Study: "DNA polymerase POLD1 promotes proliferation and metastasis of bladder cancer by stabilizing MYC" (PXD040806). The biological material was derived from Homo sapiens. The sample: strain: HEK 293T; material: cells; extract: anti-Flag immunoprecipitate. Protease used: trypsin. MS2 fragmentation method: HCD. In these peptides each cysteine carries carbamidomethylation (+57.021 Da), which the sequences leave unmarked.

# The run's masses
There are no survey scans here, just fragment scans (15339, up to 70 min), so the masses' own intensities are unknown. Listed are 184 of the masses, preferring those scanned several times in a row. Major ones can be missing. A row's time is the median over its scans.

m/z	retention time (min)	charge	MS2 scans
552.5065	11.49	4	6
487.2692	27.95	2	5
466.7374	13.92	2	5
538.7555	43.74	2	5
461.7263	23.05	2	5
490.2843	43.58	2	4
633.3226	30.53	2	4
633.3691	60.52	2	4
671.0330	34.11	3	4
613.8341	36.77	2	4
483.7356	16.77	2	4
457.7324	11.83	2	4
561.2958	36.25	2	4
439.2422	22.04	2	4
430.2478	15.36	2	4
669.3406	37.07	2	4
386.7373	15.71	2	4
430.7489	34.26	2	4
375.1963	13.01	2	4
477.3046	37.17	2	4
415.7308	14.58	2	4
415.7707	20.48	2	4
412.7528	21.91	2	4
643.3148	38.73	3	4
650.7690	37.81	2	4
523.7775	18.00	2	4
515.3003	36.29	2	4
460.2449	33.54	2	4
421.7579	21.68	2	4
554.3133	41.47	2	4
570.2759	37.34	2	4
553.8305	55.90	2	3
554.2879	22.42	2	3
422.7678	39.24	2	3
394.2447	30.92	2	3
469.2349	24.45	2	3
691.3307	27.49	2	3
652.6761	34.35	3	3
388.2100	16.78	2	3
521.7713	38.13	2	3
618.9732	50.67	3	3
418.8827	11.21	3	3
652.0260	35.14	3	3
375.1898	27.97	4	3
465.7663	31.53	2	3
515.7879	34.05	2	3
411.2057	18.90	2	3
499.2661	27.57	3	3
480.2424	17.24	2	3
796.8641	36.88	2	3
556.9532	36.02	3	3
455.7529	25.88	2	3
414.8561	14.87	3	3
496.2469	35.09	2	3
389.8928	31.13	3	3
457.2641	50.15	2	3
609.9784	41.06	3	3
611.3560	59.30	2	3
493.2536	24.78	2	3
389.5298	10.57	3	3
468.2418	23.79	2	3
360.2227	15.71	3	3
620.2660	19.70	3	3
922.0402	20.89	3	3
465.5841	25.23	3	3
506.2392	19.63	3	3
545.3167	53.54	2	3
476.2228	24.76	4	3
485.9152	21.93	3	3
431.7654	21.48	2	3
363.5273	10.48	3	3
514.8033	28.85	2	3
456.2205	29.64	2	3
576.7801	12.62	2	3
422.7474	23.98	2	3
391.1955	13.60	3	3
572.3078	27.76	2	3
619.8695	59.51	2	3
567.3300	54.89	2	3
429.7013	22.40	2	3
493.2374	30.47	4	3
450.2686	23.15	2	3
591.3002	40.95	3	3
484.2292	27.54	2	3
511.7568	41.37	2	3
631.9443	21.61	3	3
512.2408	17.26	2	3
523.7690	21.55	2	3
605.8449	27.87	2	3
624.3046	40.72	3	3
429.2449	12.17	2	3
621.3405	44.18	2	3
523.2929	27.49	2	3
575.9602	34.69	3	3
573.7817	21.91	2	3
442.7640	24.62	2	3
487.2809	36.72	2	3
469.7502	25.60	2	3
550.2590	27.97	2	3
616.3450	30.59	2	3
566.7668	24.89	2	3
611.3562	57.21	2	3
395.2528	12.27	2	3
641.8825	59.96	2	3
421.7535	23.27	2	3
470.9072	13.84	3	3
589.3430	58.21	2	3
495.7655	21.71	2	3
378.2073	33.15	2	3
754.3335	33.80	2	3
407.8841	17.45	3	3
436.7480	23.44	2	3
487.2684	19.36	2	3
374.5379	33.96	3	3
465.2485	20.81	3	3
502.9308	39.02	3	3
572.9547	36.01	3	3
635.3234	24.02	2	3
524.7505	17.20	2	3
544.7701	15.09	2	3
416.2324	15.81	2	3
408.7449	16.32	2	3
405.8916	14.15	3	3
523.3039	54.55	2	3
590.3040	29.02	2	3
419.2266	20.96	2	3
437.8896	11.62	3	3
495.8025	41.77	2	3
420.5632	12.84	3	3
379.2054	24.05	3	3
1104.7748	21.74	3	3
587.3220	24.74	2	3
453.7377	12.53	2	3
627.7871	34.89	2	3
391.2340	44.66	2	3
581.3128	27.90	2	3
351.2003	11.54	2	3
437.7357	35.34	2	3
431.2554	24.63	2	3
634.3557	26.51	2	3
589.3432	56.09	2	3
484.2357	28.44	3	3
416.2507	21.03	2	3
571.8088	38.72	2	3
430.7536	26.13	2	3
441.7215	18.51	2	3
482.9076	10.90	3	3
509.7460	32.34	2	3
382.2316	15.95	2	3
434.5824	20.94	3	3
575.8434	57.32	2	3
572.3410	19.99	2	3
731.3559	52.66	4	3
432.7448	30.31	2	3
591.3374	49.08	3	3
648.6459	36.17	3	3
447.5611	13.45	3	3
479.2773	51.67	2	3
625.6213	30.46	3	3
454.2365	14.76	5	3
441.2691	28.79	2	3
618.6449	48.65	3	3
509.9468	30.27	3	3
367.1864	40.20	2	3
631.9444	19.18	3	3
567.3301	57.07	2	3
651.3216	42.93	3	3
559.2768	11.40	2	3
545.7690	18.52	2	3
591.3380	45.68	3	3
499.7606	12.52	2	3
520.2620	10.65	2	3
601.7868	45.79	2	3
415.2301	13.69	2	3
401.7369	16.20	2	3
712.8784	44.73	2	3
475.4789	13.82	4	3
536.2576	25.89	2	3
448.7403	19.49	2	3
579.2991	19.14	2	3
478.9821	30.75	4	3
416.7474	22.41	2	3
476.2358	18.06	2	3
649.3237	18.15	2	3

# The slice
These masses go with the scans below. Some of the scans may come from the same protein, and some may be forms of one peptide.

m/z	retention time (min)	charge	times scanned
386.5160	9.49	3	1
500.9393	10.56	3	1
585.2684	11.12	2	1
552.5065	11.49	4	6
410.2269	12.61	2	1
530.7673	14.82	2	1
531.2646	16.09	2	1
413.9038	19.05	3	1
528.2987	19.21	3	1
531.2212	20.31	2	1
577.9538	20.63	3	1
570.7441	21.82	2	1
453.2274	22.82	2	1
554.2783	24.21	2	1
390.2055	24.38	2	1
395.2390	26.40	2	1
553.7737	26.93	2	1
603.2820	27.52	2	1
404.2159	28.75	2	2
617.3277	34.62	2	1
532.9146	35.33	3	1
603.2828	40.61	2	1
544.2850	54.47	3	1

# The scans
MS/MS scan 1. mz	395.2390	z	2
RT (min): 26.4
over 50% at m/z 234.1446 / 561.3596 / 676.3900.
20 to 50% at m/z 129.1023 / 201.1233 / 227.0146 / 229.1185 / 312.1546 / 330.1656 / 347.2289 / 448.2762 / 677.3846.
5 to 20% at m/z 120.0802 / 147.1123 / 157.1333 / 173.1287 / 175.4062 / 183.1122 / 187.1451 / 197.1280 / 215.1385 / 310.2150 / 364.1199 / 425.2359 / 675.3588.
Fragment ions: 147.1123 is y1 +K, 234.1446 is y2 +S, 347.2289 is y3 +I, 561.3596 is y5 +TI, 676.3900 is y6 +D, 229.1185 is b2 +LD, 330.1656 is b3 +T, 129.1023 is y1-H2O, 312.1546 is b3-H2O, 425.2359 is b4-H2O, 201.1233 is a2, 187.1451 is internal-TI-CO, 197.1280 is internal-TI-H2O, 215.1385 is internal-TI
Proposed sequence: LDTIISK
ID confidence: firm

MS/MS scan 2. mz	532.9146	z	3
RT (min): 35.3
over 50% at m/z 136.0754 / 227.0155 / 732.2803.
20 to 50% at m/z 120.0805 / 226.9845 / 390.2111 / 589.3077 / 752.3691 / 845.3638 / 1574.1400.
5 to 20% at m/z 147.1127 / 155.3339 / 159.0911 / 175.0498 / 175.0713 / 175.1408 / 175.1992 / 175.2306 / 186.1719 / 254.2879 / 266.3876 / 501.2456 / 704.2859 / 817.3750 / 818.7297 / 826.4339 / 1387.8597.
Fragment ions: 147.1127 is y1 +K, 390.2111 is y3 +WG, 589.3077 is y5 +AQ, 752.3691 is y6 +Y, 732.2803 is b6, 845.3638 is b7 +L, 501.2456 is y4-NH3, 175.0713 is a2, 704.2859 is a6, 136.0754 is Y immonium, 159.0911 is W immonium
Proposed sequence: DSERDELYAQWGK
ID confidence: good

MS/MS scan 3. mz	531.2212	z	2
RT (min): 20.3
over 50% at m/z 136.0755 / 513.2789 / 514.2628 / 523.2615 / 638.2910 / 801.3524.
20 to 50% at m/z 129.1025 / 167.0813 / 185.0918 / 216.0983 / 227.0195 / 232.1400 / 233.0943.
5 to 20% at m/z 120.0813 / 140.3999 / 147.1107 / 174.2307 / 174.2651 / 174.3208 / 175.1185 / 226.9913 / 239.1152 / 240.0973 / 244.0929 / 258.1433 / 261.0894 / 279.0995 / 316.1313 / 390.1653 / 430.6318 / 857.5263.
Fragment ions: 175.1185 is y1 +R, 232.1400 is y2 +G, 523.2615 is y4 +YQ, 638.2910 is y5 +D, 801.3524 is y6 +Y, 261.0894 is b2 +EM, 233.0943 is a2, 279.0995 is internal-YD, 136.0755 is Y immonium
Proposed sequence: EMYDYQGR
ID confidence: firm

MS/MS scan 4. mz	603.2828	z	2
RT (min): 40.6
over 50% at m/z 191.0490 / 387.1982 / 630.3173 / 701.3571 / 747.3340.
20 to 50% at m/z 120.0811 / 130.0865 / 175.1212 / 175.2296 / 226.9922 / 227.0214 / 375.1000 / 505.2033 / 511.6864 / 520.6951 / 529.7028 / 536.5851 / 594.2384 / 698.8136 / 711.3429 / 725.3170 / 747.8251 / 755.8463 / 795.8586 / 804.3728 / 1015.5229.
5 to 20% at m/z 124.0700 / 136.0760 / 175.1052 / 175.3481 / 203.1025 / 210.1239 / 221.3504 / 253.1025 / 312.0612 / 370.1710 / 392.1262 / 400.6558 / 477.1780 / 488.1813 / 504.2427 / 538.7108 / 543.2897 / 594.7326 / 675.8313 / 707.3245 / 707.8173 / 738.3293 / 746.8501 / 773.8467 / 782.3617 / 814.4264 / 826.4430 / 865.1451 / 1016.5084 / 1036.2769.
Fragment ions: 175.1212 is y1 +R, 387.1982 is y3 +PD, 543.2897 is y5 +GV, 630.3173 is y6 +S, 701.3571 is y7 +A, 814.4264 is y8 +L, 1015.5229 is y10 +SN, 191.0490 is b1 +[Carbamyl]-M[Oxidation], 392.1262 is b3 +SN, 505.2033 is b4 +L, 370.1710 is y3-NH3, 375.1000 is b3-NH3, 488.1813 is b4-NH3
Proposed sequence: [Carbamyl]-M[Oxidation]SNLASGVPDR
ID confidence: good

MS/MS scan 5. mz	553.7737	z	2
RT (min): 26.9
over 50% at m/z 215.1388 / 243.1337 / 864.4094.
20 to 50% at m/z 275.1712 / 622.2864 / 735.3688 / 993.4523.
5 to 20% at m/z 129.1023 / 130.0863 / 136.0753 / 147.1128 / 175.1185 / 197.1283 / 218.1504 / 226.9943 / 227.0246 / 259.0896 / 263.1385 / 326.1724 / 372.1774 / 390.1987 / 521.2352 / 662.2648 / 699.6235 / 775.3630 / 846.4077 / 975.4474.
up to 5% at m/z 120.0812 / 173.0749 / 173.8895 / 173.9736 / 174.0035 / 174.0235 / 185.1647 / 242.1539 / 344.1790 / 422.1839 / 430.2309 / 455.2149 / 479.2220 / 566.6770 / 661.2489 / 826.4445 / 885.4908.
Fragment ions: 147.1128 is y1 +K, 218.1504 is y2 +A, 275.1712 is y3 +G, 390.1987 is y4 +D, 521.2352 is y5 +M, 622.2864 is y6 +T, 735.3688 is y7 +L, 864.4094 is y8 +E, 993.4523 is y9 +E, 243.1337 is b2 +LE, 372.1774 is b3 +E, 129.1023 is y1-H2O, 130.0863 is y1-NH3, 846.4077 is y8-H2O, 975.4474 is y9-H2O, 215.1388 is a2, 344.1790 is a3
Proposed sequence: LEELTMDGAK
ID confidence: firm

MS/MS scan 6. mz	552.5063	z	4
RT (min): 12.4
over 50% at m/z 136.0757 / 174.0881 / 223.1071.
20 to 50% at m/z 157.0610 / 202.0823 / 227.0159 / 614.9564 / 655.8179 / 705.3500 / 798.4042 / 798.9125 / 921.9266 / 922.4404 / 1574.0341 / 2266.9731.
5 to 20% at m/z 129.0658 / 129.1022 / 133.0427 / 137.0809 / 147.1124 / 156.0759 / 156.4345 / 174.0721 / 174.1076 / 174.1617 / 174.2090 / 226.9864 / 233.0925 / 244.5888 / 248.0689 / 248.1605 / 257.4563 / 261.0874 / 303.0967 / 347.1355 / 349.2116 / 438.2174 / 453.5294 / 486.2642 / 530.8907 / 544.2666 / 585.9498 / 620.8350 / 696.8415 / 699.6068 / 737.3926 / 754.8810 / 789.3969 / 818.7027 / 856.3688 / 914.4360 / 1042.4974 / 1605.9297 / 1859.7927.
Fragment ions: 147.1124 is y1 +K, 248.1605 is y2 +T, 349.2116 is y3 +T, 486.2642 is y4 +H, 655.8179 is y11++, 705.3500 is y12++ +V, 754.8810 is y13++ +V, 798.4042 is y14++ +S, 585.9498 is y15+++ +C, 921.9266 is y16++ +S, 614.9564 is y16+++, 202.0823 is b2 +NS, 129.1022 is y1-H2O, 696.8415 is y12-NH3++, 789.3969 is y14-H2O++, 347.1355 is b3-H2O, 174.0881 is a2, 248.0689 is internal-SC, 133.0427 is C(cam) immonium, 136.0757 is Y immonium, 137.0809 is Y immonium 13C, 798.9125 is y14++ 13C
Proposed sequence: NSYSCSVVHEGLHNHHTTK
ID confidence: firm

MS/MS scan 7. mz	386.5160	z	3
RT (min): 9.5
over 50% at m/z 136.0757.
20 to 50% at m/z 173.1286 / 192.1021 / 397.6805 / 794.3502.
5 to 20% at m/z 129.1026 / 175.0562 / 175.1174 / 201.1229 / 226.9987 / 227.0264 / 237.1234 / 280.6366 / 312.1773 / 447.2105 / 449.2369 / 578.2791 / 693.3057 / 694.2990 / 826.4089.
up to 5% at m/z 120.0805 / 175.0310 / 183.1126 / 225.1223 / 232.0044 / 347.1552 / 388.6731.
Fragment ions: 175.1174 is y1 +R, 312.1773 is y2 +H, 449.2369 is y3 +H, 225.1223 is y3++, 578.2791 is y4 +E, 693.3057 is y5 +D, 347.1552 is y5++, 794.3502 is y6 +T, 397.6805 is y6++, 447.2105 is y7++ +V, 280.6366 is y4-H2O++, 388.6731 is y6-H2O++, 237.1234 is a2, 173.1286 is internal-TV-CO, 183.1126 is internal-TV-H2O, 201.1229 is internal-TV, 136.0757 is Y immonium
Proposed sequence: YTVTDEHHR
ID confidence: firm

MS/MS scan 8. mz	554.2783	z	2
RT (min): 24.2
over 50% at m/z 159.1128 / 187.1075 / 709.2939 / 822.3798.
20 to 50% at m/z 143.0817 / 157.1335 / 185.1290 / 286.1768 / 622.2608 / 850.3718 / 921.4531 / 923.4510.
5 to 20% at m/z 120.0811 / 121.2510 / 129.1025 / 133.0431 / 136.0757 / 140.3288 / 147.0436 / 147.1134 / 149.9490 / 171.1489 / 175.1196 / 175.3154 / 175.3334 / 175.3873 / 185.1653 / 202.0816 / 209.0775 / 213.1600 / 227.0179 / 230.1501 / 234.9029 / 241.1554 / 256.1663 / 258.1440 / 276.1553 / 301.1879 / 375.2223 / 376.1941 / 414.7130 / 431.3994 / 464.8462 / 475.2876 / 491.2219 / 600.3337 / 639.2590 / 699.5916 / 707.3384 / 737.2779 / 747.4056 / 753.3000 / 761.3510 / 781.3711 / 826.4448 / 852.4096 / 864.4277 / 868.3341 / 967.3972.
Fragment ions: 175.1196 is y1 +R, 376.1941 is y3 +NS, 491.2219 is y4 +D, 622.2608 is y5 +M, 709.2939 is y6 +S, 822.3798 is y7 +L, 921.4531 is y8 +V, 187.1075 is b2 +SV, 286.1768 is b3 +V, 159.1128 is a2, 185.1653 is internal-VL-CO, 202.0816 is internal-NS, 213.1600 is internal-VL
Proposed sequence: SVVLSMDNSR
ID confidence: firm

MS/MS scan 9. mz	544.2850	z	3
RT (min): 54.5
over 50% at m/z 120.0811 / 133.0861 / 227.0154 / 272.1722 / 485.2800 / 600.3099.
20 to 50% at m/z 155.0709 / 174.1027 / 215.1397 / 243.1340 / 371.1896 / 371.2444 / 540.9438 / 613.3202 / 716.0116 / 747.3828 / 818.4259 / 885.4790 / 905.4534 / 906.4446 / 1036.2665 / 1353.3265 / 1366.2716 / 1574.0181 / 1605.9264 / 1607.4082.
Fragment ions: 272.1722 is y2 +PR, 371.2444 is y3 +V, 485.2800 is y4 +N, 600.3099 is y5 +D, 747.3828 is y6 +F, 818.4259 is y7 +A, 905.4534 is y8 +S, 243.1340 is b2 +EL, 613.3202 is b5 +LEQ, 215.1397 is a2, 120.0811 is F immonium
Proposed sequence: ELLEQISAFDNVPR
ID confidence: firm

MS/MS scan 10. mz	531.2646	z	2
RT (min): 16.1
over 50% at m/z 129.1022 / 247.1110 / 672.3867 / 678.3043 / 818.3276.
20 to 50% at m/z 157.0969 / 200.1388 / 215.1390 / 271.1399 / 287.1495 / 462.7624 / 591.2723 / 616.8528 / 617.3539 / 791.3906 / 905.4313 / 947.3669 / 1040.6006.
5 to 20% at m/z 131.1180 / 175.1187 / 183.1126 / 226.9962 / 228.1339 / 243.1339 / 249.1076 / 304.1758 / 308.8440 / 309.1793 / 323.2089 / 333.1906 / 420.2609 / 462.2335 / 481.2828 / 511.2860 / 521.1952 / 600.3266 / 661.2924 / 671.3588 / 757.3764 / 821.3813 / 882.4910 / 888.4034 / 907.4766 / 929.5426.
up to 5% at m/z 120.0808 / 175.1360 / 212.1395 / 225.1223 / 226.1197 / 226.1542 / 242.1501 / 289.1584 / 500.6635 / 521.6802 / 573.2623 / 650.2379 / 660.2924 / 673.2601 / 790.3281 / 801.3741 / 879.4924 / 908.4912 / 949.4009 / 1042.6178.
Fragment ions: 175.1187 is y1 +R, 333.1906 is y3 +SA, 462.2335 is y4 +E, 591.2723 is y5 +E, 678.3043 is y6 +S, 791.3906 is y7 +L, 905.4313 is y8 +N, 157.0969 is b2 +GV, 271.1399 is b3 +N, 573.2623 is y5-H2O, 660.2924 is y6-H2O, 888.4034 is y8-NH3, 129.1022 is a2
Proposed sequence: GVNLSEESAR
ID confidence: firm

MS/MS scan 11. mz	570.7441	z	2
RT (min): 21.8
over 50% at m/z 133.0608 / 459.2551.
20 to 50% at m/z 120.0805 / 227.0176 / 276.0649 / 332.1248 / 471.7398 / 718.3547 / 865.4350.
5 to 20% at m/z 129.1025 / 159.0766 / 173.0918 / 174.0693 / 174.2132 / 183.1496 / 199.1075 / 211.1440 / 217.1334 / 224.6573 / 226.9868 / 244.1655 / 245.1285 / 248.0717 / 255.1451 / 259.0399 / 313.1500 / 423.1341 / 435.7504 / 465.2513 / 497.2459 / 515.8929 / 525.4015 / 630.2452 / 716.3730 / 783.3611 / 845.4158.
Fragment ions: 459.2551 is y5, 718.3547 is y7 +MQ, 276.0649 is b2 +DC, 423.1341 is b3 +F, 129.1025 is y1-H2O, 248.0717 is a2, 313.1500 is internal-PGGT, 120.0805 is F immonium
Proposed sequence: DCFMQPGGTK
ID confidence: good

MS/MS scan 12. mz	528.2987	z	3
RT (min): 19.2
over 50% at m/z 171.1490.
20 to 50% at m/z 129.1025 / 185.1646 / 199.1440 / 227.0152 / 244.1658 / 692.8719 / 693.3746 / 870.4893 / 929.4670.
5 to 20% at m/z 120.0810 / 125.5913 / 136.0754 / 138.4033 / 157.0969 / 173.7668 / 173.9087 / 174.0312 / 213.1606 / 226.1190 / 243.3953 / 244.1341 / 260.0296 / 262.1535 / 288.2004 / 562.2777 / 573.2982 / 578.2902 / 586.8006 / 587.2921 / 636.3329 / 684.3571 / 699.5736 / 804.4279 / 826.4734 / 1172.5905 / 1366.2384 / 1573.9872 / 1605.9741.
Fragment ions: 244.1658 is y2 +PK, 573.2982 is y5 +NNT, 929.4670 is y8 +ENI, 1172.5905 is y10 +DK, 586.8006 is y10++, 636.3329 is y11++ +V, 692.8719 is y12++ +L, 199.1440 is b2 +VV, 129.1025 is y1-H2O, 578.2902 is y10-NH3++, 684.3571 is y12-NH3++, 171.1490 is a2, 185.1646 is internal-VL-CO, 213.1606 is internal-VL, 693.3746 is y12++ 13C
Proposed sequence: VVLVDKENINNTPK
ID confidence: good

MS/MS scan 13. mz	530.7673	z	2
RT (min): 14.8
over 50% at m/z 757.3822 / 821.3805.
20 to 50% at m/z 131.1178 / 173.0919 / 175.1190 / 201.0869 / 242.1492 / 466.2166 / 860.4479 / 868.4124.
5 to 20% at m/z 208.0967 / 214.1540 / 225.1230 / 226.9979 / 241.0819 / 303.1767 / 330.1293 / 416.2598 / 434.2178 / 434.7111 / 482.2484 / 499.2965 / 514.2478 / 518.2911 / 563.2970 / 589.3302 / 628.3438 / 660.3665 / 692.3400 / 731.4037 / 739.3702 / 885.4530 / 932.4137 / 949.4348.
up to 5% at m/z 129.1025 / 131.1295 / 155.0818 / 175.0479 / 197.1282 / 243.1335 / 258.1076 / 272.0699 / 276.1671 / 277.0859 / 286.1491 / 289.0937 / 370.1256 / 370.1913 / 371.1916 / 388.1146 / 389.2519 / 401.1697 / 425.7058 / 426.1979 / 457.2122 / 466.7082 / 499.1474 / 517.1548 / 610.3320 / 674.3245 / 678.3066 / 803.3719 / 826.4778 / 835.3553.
Fragment ions: 175.1190 is y1 +R, 276.1671 is y2 +T, 389.2519 is y3 +I, 518.2911 is y4 +E, 589.3302 is y5 +A, 660.3665 is y6 +A, 731.4037 is y7 +A, 860.4479 is y8 +E, 201.0869 is b2 +AE, 330.1293 is b3 +E, 401.1697 is b4 +A, 868.4124 is b9-H2O, 173.0919 is a2
Proposed sequence: AEEAAAEITR
ID confidence: firm

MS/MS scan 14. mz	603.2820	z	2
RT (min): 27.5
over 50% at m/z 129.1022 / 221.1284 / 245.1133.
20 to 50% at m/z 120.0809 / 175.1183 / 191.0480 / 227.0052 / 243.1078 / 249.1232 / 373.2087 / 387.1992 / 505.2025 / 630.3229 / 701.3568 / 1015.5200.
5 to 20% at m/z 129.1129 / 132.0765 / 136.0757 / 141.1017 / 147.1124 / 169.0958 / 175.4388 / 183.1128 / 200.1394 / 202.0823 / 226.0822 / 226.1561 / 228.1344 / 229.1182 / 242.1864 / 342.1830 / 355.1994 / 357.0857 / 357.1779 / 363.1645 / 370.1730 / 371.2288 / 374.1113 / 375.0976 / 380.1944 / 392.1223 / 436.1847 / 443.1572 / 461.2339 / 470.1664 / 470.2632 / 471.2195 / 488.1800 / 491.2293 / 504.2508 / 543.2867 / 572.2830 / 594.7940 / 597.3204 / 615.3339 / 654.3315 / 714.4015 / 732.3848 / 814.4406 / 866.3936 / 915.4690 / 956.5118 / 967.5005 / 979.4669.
Same precursor as scan 4, but 13 min earlier. Recurring here: scan 4's b4, y1, y3, y5, y6, y7, y8 and y10.
Fragment ions: 175.1183 is y1 +R, 387.1992 is y3 +PD, 543.2867 is y5 +GV, 630.3229 is y6 +S, 701.3568 is y7 +A, 814.4406 is y8 +L, 1015.5200 is y10 +SN, 191.0480 is b1 +[Carbamyl]-M[Oxidation], 392.1223 is b3 +SN, 505.2025 is b4 +L, 370.1730 is y3-NH3, 374.1113 is b3-H2O, 375.0976 is b3-NH3, 488.1800 is b4-NH3, 129.1129 is R immonium
Proposed sequence: [Carbamyl]-M[Oxidation]SNLASGVPDR
ID confidence: good

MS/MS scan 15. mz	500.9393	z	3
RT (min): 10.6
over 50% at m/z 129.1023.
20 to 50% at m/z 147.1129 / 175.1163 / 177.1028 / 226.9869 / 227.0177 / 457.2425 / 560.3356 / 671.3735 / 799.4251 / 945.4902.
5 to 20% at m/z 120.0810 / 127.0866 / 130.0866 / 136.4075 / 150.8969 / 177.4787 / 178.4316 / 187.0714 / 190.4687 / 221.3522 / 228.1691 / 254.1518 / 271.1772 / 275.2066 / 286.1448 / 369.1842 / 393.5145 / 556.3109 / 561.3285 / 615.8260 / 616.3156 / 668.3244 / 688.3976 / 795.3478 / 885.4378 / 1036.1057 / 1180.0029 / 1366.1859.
Fragment ions: 147.1129 is y1 +K, 275.2066 is y2 +K, 560.3356 is y5 +GEV, 688.3976 is y6 +Q, 945.4902 is y8 +EQ, 615.8260 is y11++ +DAV, 271.1772 is b2 +[Carbamyl]-VK, 457.2425 is b4 +DA, 556.3109 is b5 +V, 129.1023 is y1-H2O, 130.0866 is y1-NH3, 671.3735 is y6-NH3, 799.4251 is y7-NH3, 254.1518 is b2-NH3, 127.0866 is b2-H2O++, 369.1842 is b3-NH3, 668.3244 is b6-NH3, 187.0714 is internal-DA, 228.1691 is internal-VK
Proposed sequence: [Carbamyl]-VKDAVEQQGEVKK
ID confidence: good

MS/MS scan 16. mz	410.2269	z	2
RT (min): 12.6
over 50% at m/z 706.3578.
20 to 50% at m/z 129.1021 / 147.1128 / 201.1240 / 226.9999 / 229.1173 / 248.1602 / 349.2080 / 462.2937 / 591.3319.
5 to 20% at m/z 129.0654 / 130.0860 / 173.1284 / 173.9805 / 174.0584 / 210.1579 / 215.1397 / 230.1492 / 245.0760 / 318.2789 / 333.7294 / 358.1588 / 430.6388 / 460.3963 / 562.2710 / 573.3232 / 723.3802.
Fragment ions: none
Proposed sequence: unassigned

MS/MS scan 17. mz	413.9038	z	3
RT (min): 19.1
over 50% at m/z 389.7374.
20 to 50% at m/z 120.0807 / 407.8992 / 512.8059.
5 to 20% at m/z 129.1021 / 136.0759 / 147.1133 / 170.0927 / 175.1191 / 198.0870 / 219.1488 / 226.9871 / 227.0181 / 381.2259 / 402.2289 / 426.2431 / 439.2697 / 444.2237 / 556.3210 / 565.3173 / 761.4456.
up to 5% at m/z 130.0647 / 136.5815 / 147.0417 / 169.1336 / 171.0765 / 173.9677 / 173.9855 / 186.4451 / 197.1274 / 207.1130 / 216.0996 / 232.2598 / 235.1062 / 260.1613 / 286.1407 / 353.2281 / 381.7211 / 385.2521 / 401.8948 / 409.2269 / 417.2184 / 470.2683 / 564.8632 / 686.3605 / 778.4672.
Fragment ions: 175.1191 is y1 +R, 426.2431 is y4 +PGP, 778.4672 is y7 +PVR, 389.7374 is y7++, 439.2697 is y8++ +V, 512.8059 is y9++ +F, 556.3210 is y10++ +S, 216.0996 is b2 +QS, 565.3173 is y5-NH3, 761.4456 is y7-NH3, 381.2259 is y7-NH3++, 198.0870 is b2-H2O, 444.2237 is b4-H2O, 407.8992 is prec-H2O+++, 169.1336 is internal-VP-CO, 197.1274 is internal-VP, 207.1130 is internal-SF-CO, 235.1062 is internal-SF, 353.2281 is internal-PVR, 120.0807 is F immonium
Proposed sequence: QSFVPVRPGPR
ID confidence: firm

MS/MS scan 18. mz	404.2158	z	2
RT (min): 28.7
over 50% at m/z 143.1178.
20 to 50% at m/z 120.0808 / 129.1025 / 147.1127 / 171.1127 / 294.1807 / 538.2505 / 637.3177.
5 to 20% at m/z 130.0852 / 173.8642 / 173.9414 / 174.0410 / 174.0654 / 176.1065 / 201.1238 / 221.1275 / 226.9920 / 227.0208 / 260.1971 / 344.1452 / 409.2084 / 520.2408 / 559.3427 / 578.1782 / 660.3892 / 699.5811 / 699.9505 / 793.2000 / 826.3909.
Fragment ions: 147.1127 is y1 +K, 294.1807 is y2 +F, 409.2084 is y3 +D, 538.2505 is y4 +E, 637.3177 is y5 +V, 171.1127 is b2 +GL, 129.1025 is y1-H2O, 130.0852 is y1-NH3, 520.2408 is y4-H2O, 143.1178 is a2, 344.1452 is internal-VED, 120.0808 is F immonium
Proposed sequence: GLVEDFK
ID confidence: firm

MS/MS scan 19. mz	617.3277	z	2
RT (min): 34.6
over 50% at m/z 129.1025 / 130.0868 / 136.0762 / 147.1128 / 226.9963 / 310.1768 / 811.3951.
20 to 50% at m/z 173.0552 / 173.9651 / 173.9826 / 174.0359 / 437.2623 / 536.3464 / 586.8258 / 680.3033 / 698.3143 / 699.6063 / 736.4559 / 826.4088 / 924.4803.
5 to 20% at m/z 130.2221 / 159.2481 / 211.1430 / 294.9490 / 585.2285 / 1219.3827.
Fragment ions: 147.1128 is y1 +K, 310.1768 is y2 +Y, 536.3464 is y4 +LL, 736.4559 is y6 +SL, 437.2623 is y7++ +H, 173.0552 is b1 +[Carbamyl]-E, 585.2285 is b5, 698.3143 is b6 +L, 811.3951 is b7 +L, 924.4803 is b8 +L, 129.1025 is y1-H2O, 130.0868 is y1-NH3, 680.3033 is b6-H2O, 136.0762 is Y immonium
Proposed sequence: [Carbamyl]-ETSHSLLLYK
ID confidence: good

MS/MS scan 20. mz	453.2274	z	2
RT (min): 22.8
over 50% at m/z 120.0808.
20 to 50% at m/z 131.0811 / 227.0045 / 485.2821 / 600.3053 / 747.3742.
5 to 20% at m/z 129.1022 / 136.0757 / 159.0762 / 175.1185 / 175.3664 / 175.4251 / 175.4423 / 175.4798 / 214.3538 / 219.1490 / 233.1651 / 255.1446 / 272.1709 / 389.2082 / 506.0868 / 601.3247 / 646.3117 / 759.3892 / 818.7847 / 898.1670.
Against scan 9, this peptide measures about 725.39 Da lighter. Recurring here: scan 9's y2, y4, y5 and y6.
Fragment ions: 175.1185 is y1 +R, 272.1709 is y2 +P, 485.2821 is y4 +NV, 600.3053 is y5 +D, 747.3742 is y6 +F, 159.0762 is b2 +SA, 255.1446 is y2-NH3, 131.0811 is a2, 120.0808 is F immonium
Proposed sequence: SAFDNVPR
ID confidence: firm

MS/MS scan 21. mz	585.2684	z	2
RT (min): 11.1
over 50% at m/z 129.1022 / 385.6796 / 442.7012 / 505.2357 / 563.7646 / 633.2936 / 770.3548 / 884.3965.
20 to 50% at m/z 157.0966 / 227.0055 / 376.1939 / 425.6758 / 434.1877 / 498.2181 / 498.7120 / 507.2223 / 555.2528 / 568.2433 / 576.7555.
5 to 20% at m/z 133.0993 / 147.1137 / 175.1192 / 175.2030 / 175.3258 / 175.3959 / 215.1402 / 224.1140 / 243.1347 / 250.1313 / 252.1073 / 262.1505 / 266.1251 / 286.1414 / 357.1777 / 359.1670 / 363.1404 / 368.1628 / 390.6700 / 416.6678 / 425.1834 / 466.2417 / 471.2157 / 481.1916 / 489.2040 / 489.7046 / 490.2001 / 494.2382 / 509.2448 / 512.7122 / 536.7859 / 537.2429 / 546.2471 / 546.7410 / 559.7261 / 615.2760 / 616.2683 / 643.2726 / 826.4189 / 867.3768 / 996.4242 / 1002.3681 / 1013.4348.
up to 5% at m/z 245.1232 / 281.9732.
Fragment ions: 175.1192 is y1 +R, 262.1505 is y2 +S, 376.1939 is y3 +N, 505.2357 is y4 +E, 633.2936 is y5 +Q, 770.3548 is y6 +H, 385.6796 is y6++, 884.3965 is y7 +N, 442.7012 is y7++, 1013.4348 is y8 +E, 507.2223 is y8++, 157.0966 is b1 +[Carbamyl]-L, 286.1414 is b2 +E, 537.2429 is b4 +NH, 245.1232 is y2-NH3, 359.1670 is y3-NH3, 616.2683 is y5-NH3, 867.3768 is y7-NH3, 434.1877 is y7-NH3++, 498.7120 is y8-NH3++, 489.2040 is b8-H2O++, 489.7046 is b8-NH3++, 129.1022 is a1, 509.2448 is a4, 576.7555 is prec-NH3++, 224.1140 is internal-NH-CO, 252.1073 is internal-NH, 266.1251 is internal-HQ
Proposed sequence: [Carbamyl]-LENHQENSR
ID confidence: good

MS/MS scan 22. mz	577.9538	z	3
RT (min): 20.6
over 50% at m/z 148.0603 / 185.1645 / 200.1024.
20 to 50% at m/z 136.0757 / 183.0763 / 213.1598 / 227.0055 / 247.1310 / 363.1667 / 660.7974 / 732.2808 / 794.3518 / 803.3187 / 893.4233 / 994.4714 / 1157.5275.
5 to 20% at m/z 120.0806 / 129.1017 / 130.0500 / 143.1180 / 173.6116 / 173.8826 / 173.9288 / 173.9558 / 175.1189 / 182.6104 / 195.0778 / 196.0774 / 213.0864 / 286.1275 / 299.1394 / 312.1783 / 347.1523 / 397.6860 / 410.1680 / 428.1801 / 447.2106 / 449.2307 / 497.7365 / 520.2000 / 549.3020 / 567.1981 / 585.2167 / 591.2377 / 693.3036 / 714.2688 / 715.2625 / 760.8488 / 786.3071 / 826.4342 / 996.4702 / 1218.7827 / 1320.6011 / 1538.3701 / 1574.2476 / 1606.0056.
Against scan 7, the neutral mass is about 574.31 Da heavier. The peaks in common include scan 7's y1, y2, y3, y5, y5++, y6, y6++ and y7++.
Fragment ions: 175.1189 is y1 +R, 312.1783 is y2 +H, 449.2307 is y3 +H, 693.3036 is y5 +DE, 347.1523 is y5++, 794.3518 is y6 +T, 397.6860 is y6++, 893.4233 is y7 +V, 447.2106 is y7++, 994.4714 is y8 +T, 497.7365 is y8++, 1157.5275 is y9 +Y, 1320.6011 is y10 +Y, 660.7974 is y10++, 213.1598 is b2 +VL, 185.1645 is a2, 200.1024 is internal-AQ, 363.1667 is internal-AQY, 410.1680 is internal-YYT-H2O, 428.1801 is internal-YYT, 136.0757 is Y immonium
Proposed sequence: VLAQYYTVTDEHHR
ID confidence: firm

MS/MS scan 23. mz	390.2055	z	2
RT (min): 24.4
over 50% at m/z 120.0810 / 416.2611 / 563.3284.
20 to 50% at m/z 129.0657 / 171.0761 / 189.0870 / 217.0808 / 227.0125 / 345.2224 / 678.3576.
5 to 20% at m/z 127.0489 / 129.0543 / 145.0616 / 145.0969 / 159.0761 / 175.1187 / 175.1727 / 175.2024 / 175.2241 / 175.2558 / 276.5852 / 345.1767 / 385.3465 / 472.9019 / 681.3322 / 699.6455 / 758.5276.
Fragment ions: 175.1187 is y1 +R, 345.2224 is y3 +GL, 416.2611 is y4 +A, 563.3284 is y5 +F, 678.3576 is y6 +D, 217.0808 is b2 +TD, 189.0870 is a2, 129.0657 is internal-AG, 120.0810 is F immonium
Proposed sequence: TDFAGLR
ID confidence: firm

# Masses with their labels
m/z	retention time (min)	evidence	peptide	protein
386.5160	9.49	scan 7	YTVTDEHHR	LYAR
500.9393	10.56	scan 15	[Carbamyl]-VKDAVEQQGEVKK	LYAR
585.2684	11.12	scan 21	[Carbamyl]-LENHQENSR	LYAR
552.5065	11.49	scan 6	NSYSCSVVHEGLHNHHTTK	-
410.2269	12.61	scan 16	unassigned	-
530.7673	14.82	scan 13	AEEAAAEITR	NOP56
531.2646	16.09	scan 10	GVNLSEESAR	TAF4
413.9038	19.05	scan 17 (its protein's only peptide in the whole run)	QSFVPVRPGPR	TGM1 (rests on one peptide)
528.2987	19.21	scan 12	VVLVDKENINNTPK	TTF1
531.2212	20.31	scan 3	EMYDYQGR	CDC40
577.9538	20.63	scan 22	VLAQYYTVTDEHHR	LYAR
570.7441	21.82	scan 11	DCFMQPGGTK	ZCCHC17
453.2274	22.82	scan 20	SAFDNVPR	LYAR
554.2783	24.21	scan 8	SVVLSMDNSR	KRT8 (or a close relative)
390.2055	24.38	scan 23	TDFAGLR	SLIT2
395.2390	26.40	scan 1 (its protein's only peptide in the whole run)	LDTIISK	STPG1 (rests on one peptide)
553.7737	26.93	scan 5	LEELTMDGAK	NOP56
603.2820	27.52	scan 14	[Carbamyl]-M[Oxidation]SNLASGVPDR	-
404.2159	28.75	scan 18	GLVEDFK	KRT8 (or a close relative)
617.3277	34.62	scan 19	[Carbamyl]-ETSHSLLLYK	TAF4
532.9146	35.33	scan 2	DSERDELYAQWGK	BUD13
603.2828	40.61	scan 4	[Carbamyl]-M[Oxidation]SNLASGVPDR	-
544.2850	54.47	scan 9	ELLEQISAFDNVPR	LYAR

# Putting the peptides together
- Scans 5 and 13: 2 peptides of Nucleolar protein 56 (NOP56, O00567). These scans cover residues 231-240 and 428-437 of its 594 residues.
- Scans 7, 9, 15, 20, 21 and 22: 6 peptides of Cell growth-regulating nucleolar protein (LYAR, Q9NX58). These scans cover residues 96-109, 174-186, 208-216 and 336-349 of its 379 residues.
- Scans 8 and 18: 2 peptides of Keratin, type II cytoskeletal 8 (KRT8, P05787). These scans cover residues 170-176 and 243-252 of its 483 residues. 1 of the peptides could also come from a close relative.
- Scans 10 and 19: 2 peptides of Transcription initiation factor TFIID subunit 4 (TAF4, O00268). These scans cover residues 842-851 and 1072-1081 of its 1085 residues.